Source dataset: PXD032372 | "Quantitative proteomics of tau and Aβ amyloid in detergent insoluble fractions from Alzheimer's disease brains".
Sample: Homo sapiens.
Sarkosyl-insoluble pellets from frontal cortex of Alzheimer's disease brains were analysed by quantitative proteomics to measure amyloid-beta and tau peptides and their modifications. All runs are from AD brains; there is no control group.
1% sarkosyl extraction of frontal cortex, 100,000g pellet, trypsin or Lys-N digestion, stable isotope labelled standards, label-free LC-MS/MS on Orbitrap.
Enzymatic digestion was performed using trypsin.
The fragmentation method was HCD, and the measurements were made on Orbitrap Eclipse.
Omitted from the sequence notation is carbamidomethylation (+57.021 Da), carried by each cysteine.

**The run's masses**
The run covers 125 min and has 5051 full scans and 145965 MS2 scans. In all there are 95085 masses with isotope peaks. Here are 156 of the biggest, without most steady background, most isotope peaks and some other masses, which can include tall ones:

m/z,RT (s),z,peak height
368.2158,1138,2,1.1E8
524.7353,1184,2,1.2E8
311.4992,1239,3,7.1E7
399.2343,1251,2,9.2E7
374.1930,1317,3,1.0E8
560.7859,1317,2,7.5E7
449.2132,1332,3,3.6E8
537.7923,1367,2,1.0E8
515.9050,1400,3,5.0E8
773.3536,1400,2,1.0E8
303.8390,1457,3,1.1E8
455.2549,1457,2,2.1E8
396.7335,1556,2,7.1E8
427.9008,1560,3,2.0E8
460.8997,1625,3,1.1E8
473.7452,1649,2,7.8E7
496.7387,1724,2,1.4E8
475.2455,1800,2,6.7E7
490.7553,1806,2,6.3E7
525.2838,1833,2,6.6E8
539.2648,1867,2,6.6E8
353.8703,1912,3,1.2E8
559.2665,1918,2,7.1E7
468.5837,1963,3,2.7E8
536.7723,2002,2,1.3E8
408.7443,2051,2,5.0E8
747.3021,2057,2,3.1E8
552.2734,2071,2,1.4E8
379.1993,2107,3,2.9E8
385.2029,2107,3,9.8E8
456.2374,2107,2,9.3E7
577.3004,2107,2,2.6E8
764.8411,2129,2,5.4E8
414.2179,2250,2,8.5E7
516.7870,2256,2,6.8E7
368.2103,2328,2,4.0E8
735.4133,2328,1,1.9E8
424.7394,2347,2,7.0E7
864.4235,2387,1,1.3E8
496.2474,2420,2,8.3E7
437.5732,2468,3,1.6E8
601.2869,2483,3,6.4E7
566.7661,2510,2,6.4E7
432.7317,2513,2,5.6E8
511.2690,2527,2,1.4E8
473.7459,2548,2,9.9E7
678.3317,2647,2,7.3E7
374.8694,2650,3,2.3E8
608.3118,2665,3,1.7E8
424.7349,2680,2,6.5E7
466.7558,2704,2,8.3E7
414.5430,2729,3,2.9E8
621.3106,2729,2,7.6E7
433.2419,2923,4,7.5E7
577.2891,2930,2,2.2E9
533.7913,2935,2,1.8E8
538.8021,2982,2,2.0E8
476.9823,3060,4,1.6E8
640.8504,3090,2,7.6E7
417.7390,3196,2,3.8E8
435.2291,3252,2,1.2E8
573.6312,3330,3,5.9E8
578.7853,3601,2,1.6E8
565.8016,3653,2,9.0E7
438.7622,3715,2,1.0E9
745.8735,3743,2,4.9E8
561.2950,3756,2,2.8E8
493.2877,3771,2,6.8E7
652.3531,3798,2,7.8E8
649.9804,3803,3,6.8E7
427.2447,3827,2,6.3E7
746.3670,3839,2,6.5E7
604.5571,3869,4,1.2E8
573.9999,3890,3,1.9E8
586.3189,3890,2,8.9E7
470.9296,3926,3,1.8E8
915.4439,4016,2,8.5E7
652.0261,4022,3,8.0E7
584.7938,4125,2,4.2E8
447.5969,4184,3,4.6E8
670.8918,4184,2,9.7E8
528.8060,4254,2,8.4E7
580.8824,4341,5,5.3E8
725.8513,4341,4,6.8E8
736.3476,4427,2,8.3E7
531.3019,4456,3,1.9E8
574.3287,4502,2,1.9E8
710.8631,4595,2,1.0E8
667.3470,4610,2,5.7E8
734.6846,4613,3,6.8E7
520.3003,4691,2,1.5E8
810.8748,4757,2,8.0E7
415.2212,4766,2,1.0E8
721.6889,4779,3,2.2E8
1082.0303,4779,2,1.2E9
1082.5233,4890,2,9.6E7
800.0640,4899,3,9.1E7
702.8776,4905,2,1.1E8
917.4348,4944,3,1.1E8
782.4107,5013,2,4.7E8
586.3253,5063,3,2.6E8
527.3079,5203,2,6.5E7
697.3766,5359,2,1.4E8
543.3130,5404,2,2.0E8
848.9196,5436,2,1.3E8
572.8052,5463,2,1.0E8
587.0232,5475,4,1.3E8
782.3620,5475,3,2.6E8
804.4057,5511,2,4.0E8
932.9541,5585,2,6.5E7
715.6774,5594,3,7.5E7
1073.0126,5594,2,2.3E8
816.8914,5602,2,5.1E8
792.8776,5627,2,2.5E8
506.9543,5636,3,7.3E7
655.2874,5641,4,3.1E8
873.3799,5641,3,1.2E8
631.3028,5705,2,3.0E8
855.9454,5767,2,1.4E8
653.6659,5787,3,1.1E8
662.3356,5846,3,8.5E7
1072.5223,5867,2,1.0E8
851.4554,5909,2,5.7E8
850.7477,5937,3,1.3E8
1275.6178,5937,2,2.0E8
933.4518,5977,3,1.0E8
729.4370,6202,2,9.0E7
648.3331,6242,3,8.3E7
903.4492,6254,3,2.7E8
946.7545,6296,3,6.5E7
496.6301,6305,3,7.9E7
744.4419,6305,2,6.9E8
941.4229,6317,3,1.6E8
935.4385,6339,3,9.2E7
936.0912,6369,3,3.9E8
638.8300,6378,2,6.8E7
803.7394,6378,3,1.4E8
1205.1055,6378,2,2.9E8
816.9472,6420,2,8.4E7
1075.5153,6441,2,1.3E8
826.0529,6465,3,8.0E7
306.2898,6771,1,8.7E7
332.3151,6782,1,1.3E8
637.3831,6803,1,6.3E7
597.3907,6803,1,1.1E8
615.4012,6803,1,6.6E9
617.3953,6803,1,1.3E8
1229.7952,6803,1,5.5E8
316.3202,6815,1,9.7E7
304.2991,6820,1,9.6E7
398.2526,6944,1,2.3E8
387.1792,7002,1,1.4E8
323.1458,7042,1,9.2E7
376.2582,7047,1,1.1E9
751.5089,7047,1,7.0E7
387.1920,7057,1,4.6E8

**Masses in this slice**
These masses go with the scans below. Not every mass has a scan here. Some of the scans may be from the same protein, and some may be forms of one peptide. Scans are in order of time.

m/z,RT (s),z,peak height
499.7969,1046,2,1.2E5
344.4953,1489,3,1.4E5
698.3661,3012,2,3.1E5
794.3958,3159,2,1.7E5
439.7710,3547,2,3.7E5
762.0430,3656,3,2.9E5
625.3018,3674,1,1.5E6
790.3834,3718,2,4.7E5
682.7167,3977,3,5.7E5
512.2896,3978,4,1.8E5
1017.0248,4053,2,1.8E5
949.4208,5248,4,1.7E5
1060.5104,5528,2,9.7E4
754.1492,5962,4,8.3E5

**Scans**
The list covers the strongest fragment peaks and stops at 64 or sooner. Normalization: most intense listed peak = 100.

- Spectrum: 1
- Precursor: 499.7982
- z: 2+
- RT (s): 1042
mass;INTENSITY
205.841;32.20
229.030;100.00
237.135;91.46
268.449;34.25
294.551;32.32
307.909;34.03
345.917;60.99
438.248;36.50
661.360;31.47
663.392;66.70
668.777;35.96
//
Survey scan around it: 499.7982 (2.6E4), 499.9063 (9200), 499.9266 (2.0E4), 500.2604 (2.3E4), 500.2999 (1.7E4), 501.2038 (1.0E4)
Identified fragments: 438.248: y4+; 663.392: y6+; 237.135: b2+
Likeliest peptide: VHVPKPGHK (moderate)
From: Unconventional myosin-Va (MYO5A, Q9Y4I1), if the peptide is right

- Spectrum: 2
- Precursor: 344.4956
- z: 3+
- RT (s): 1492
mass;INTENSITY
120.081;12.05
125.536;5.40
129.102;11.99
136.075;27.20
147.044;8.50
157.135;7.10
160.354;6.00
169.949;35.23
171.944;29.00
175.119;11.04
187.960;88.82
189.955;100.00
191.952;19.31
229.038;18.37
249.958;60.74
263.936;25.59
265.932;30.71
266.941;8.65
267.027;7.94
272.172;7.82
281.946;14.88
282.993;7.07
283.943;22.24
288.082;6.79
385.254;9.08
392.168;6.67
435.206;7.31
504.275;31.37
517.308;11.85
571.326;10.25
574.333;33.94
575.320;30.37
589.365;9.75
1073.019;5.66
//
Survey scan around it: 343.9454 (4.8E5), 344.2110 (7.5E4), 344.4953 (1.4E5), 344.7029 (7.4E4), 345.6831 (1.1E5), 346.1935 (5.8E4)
Identified fragments: 175.119: y1+; 272.172: y2+; 385.254: y3+; 571.326: y5+; 136.075: imm. Y
Likeliest peptide: YCHADIPR (strong)
From: Sacsin (SACS, Q9NZJ4)

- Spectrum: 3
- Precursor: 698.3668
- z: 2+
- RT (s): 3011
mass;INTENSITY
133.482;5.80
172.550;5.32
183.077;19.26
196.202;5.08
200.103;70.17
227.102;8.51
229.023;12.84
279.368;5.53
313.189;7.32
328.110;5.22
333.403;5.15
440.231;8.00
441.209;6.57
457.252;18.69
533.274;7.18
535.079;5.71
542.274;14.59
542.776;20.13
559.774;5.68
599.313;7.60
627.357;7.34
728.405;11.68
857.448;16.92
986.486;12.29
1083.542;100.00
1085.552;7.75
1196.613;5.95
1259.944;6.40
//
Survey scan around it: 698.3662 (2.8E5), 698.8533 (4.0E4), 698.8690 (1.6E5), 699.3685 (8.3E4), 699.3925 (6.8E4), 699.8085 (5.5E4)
Identified fragments: 457.252: y4+; 627.357: y6+; 728.405: y7+; 857.448: y8+; 986.486: y9+; 1083.542: y10+; 542.274: y10++; 200.103: b2+; 313.189: b3+; 533.274: y10-H2O++; 183.077: b2-NH3+; 227.102: int(PE)
Likeliest peptide: AQIPEETGLPQGR (very strong)
From: Calmodulin-regulated spectrin-associated protein 2 (CAMSAP2, Q08AD1)

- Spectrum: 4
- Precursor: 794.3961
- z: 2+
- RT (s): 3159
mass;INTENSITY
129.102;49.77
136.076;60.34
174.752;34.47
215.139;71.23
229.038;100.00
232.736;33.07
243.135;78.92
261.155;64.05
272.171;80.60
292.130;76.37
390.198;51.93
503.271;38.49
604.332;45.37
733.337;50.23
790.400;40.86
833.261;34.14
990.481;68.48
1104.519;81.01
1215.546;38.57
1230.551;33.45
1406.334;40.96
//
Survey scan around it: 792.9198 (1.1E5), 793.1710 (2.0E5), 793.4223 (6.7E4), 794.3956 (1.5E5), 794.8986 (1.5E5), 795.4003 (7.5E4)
Identified fragments: 604.332: y6+; 790.400: y8+; 990.481: y10+; 1104.519: y11+; 243.135: b2+; 129.102: y1-H2O+; 1215.546: y12-NH3+; 215.139: a2+
Likeliest peptide: ELIQNAEDAGATEVK (strong)
From: Sacsin (SACS, Q9NZJ4)

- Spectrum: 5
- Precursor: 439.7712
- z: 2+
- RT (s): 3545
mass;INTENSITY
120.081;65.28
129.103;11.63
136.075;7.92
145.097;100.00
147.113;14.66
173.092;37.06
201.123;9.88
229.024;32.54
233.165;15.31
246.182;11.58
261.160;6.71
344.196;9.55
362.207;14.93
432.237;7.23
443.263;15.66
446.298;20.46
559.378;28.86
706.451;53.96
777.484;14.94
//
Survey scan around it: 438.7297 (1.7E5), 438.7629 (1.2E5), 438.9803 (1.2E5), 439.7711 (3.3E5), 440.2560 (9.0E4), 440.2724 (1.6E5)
Identified fragments: 147.113: y1+; 246.182: y2+; 446.298: y4+; 559.378: y5+; 706.451: y6+; 777.484: y7+; 173.092: b2+; 129.103: y1-H2O+; 145.097: a2+; 201.123: int(TV); 233.165: int(FL-CO); 261.160: int(FL); 344.196: int(FLT-H2O); 362.207: int(FLT); 120.081: imm. F
Likeliest peptide: TAFLTVVK (very strong)
From: Calmodulin-regulated spectrin-associated protein 2 (CAMSAP2, Q08AD1)

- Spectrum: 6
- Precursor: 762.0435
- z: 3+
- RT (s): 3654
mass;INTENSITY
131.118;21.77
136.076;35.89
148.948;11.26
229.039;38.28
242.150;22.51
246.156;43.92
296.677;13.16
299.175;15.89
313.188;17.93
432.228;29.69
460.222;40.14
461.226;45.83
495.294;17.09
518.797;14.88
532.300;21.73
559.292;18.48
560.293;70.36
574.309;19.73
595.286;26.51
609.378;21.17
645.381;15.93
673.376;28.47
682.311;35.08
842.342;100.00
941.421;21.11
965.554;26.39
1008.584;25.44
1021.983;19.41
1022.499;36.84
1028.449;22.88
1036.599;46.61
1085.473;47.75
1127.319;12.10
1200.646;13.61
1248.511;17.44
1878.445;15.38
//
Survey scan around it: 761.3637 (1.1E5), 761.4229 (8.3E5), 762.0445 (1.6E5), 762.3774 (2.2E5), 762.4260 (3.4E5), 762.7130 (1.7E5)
Identified fragments: 246.156: y2+; 595.286: y5+; 682.311: y6+; 842.342: y7+; 941.421: y8+; 1028.449: y9+; 1085.473: y10+; 1248.511: y11+; 1021.983: y20++; 242.150: b2+; 299.175: b3+; 965.554: b10+; 1036.599: b11+; 518.797: b11++; 136.076: imm. Y
Likeliest peptide: LQGLRPVGSGAYGSVCSAYDAR (very strong)
From: Mitogen-activated protein kinase 11 (MAPK11, Q15759)

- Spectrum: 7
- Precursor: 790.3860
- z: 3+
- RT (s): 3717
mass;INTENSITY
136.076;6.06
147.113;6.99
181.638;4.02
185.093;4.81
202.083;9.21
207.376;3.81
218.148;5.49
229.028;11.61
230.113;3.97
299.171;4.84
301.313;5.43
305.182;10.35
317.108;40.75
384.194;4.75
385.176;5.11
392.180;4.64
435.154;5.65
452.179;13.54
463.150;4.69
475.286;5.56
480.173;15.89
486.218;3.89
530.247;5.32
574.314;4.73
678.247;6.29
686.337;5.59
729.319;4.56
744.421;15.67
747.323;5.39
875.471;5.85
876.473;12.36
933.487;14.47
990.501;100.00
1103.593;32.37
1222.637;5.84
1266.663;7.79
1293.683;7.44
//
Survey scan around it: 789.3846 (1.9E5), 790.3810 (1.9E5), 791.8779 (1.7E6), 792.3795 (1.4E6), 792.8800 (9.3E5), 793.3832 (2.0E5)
Identified fragments: no assignments
Likeliest peptide: none found

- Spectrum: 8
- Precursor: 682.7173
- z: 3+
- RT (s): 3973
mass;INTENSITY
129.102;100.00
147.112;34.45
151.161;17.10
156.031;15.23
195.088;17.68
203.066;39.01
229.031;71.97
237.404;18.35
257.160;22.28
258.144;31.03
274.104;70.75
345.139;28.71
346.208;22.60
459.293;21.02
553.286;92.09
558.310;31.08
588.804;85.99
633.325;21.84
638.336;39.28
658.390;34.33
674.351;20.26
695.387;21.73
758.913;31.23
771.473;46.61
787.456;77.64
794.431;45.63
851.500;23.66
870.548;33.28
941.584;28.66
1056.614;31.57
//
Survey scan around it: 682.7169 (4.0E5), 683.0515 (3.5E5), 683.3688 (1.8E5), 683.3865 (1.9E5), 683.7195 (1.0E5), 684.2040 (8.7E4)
Identified fragments: 147.112: y1+; 346.208: y3+; 459.293: y4+; 658.390: y6+; 771.473: y7+; 870.548: y8+; 941.584: y9+; 1056.614: y10+; 787.456: y15++; 851.500: y16++; 203.066: b2+; 274.104: b3+; 345.139: b4+; 553.286: b11++; 588.804: b12++; 638.336: b13++; 758.913: b15++; 794.431: b16++; 129.102: y1-H2O+; 258.144: y2-NH3+; 257.160: y5-NH3++; 195.088: int(GH)
Likeliest peptide: SDAAKPLLGHDAVIQALAQK (very strong)
From: Calmodulin-regulated spectrin-associated protein 2 (CAMSAP2, Q08AD1)

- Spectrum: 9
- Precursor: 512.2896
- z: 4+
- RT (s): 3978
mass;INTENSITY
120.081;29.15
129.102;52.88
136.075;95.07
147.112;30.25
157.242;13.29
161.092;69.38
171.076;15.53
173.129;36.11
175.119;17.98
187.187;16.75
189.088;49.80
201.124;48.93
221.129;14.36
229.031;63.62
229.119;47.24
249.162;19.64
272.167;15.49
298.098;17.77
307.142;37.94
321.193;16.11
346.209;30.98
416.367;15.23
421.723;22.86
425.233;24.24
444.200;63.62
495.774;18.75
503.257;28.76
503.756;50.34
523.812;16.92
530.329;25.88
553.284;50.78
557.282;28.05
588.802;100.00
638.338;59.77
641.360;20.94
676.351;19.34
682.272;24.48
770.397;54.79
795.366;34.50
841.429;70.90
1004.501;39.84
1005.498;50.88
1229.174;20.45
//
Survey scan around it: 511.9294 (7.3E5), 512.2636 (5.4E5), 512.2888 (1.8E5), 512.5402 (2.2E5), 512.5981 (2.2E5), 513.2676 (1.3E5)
The same neutral mass as scan 8, in a different charge state and at about the same time. Shared peaks include scan 8's b11++, b12++, b13++, y1+ and y3+.
Identified fragments: 147.112: y1+; 346.209: y3+; 530.329: y5+; 495.774: b10++; 553.284: b11++; 588.802: b12++; 638.338: b13++; 129.102: y1-H2O+; 641.360: y6-NH3+
Likeliest peptide: SDAAKPLLGHDAVIQALAQK (strong)
From: Calmodulin-regulated spectrin-associated protein 2 (CAMSAP2, Q08AD1)
Looks chimeric with: TSLDLYANVIHCK, charge 3, m/z 511.93; its peaks: 189.088: b2+; 307.142: y2+; 444.200: y3+; 557.282: y4+; 770.397: y6+; 841.429: y7+; 1004.501: y8+

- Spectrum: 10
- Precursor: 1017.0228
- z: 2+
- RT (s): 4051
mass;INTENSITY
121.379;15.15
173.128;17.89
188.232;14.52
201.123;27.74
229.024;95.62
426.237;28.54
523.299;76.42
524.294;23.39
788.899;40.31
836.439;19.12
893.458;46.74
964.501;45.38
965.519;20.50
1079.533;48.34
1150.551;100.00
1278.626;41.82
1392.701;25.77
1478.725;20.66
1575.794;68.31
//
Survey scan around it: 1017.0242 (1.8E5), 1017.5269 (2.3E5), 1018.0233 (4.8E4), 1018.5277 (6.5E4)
Identified fragments: 523.299: y5+; 836.439: y10+; 893.458: y11+; 964.501: y12+; 1079.533: y13+; 1150.551: y14+; 1278.626: y15+; 1478.725: y17+; 1575.794: y18+; 201.123: b2+; 173.128: a2+; 426.237: int(PSLQ)
Likeliest peptide: SIIGSPSLQADAGGGGAAPGPPR (strong)
From: Isoform 2 of Ras/Rap GTPase-activating protein SynGAP (SYNGAP1, Q96PV0-2)

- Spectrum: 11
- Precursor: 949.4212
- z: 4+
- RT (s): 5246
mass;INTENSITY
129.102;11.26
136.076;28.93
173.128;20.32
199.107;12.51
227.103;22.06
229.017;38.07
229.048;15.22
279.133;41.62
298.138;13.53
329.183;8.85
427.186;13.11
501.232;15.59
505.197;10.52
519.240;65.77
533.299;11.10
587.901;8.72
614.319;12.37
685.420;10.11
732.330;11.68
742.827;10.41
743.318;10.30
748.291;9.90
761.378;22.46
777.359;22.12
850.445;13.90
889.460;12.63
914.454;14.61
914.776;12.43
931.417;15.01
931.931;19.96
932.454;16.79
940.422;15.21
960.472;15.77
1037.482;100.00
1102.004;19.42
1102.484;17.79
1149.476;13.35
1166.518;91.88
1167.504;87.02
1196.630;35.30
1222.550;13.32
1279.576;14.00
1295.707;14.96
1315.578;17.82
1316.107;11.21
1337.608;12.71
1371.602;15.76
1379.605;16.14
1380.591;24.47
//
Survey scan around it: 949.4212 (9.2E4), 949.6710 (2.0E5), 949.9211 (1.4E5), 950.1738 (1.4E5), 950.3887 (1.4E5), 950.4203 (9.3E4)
Identified fragments: 533.299: y5+; 777.359: y7+; 940.422: y8+; 1037.482: y9+; 519.240: y9++; 1166.518: y10+; 732.330: y13++; 329.183: b4+; 850.445: b9+; 931.417: b17++; 1102.004: b20++; 1279.576: b23++; 1379.605: b25++; 129.102: y1-H2O+; 1149.476: y10-NH3+; 199.107: int(PE-CO); 227.103: int(PE); 298.138: int(PEA); 427.186: int(EPEA); 505.197: int(EPYD); 136.076: imm. Y
Likeliest peptide: VSAAEALAHAYFSQYHDPEDEPEAEPYDESVEAK (strong)
From: Mitogen-activated protein kinase 11 (MAPK11, Q15759)

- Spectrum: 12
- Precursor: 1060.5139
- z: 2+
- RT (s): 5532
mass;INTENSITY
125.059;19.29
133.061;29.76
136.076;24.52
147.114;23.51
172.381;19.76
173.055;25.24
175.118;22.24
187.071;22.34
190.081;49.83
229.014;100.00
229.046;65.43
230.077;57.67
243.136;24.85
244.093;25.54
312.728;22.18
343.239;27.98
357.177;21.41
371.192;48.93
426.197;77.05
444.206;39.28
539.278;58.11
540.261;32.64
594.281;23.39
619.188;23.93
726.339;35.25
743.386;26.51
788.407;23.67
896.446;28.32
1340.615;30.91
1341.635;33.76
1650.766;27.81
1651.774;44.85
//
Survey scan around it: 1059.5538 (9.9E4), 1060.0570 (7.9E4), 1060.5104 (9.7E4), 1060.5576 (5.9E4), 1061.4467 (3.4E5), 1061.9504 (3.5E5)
Identified fragments: 147.114: y1+; 540.261: y4+; 896.446: y7+; 1340.615: y11+; 1650.766: y13+; 243.136: b2+; 371.192: b3+; 357.177: int(EQV); 136.076: imm. Y; 1651.774: y13+ isotope
Likeliest peptide: LEQVYFSELDENLEYTK (strong)
From: Sacsin (SACS, Q9NZJ4)

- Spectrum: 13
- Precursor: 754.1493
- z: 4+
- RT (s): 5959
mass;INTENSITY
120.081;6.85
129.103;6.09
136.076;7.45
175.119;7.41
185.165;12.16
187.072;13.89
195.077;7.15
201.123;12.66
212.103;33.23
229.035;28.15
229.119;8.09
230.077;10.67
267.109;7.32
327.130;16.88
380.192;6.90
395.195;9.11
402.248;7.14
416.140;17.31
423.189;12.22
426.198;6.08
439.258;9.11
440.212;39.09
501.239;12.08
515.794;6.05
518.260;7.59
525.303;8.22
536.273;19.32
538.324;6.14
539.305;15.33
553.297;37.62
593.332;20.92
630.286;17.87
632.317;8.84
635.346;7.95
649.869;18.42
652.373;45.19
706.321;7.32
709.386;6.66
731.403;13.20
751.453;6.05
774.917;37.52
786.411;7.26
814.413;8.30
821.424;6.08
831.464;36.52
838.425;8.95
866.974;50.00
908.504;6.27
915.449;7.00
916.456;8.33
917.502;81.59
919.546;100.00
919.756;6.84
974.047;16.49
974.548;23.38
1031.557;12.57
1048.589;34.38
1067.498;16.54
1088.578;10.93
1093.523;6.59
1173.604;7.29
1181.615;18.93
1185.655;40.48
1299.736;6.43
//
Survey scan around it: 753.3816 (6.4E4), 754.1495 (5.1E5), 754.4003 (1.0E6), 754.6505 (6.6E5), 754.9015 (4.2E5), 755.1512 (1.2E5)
Identified fragments: 175.119: y1+; 402.248: y3+; 539.305: y4+; 751.453: y6+; 919.546: y8+; 1048.589: y9+; 1185.655: y10+; 593.332: y10++; 649.869: y11++; 731.403: y12++; 774.917: y13++; 831.464: y14++; 866.974: y15++; 917.502: y16++; 974.047: y17++; 1031.557: y18++; 1088.578: y19++; 212.103: b2+; 327.130: b3+; 440.212: b4+; 553.297: b5+; 652.373: b6+; 709.386: b7+; 838.425: b8+; 1067.498: b10+; 1181.615: b22++; 515.794: y9-H2O++; 908.504: y16-H2O++; 195.077: b2-NH3+; 423.189: b4-NH3+; 536.273: b5-NH3+; 635.346: b6-NH3+; 525.303: a5+; 187.072: int(GE); 201.123: int(LS); 229.119: int(DI); 230.077: int(ND); 267.109: int(HE); 380.192: int(LHE); 416.140: int(GEND); 439.258: int(PDIL); 538.324: int(PDILV); 136.076: imm. Y; 974.548: y17++ isotope
Likeliest peptide: NPDILVGENDLTALSYLHEPAVLHNLR (very strong)
From: Unconventional myosin-Va (MYO5A, Q9Y4I1) (or a close relative)

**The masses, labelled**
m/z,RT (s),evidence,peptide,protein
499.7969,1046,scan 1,VHVPKPGHK (uncertain),"MYO5A, if the peptide is right"
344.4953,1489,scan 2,YCHADIPR,SACS
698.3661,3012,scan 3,AQIPEETGLPQGR,CAMSAP2
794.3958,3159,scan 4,ELIQNAEDAGATEVK,SACS
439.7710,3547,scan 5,TAFLTVVK,CAMSAP2
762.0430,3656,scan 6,LQGLRPVGSGAYGSVCSAYDAR,MAPK11
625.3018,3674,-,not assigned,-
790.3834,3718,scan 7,not assigned,-
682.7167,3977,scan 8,SDAAKPLLGHDAVIQALAQK,CAMSAP2
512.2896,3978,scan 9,SDAAKPLLGHDAVIQALAQK,CAMSAP2
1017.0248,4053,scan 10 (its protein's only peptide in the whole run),SIIGSPSLQADAGGGGAAPGPPR,SYNGAP1 (rests on one peptide)
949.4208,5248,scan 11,VSAAEALAHAYFSQYHDPEDEPEAEPYDESVEAK,MAPK11
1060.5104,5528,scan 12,LEQVYFSELDENLEYTK,SACS
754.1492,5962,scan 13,NPDILVGENDLTALSYLHEPAVLHNLR,MYO5A (or a close relative)

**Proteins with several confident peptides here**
- Scans 2, 4 and 12: 3 peptides of Sacsin (SACS, Q9NZJ4). These scans cover residues 116-130, 572-588 and 2483-2490 of its 4579 residues.
- Scans 3, 5, 8 and 9: 3 peptides of Calmodulin-regulated spectrin-associated protein 2 (CAMSAP2, Q08AD1). These scans cover residues 91-110, 739-751 and 796-803 of its 1489 residues.
- Scans 6 and 11: 2 peptides of Mitogen-activated protein kinase 11 (MAPK11, Q15759). These scans cover residues 24-45 and 297-330 of its 364 residues.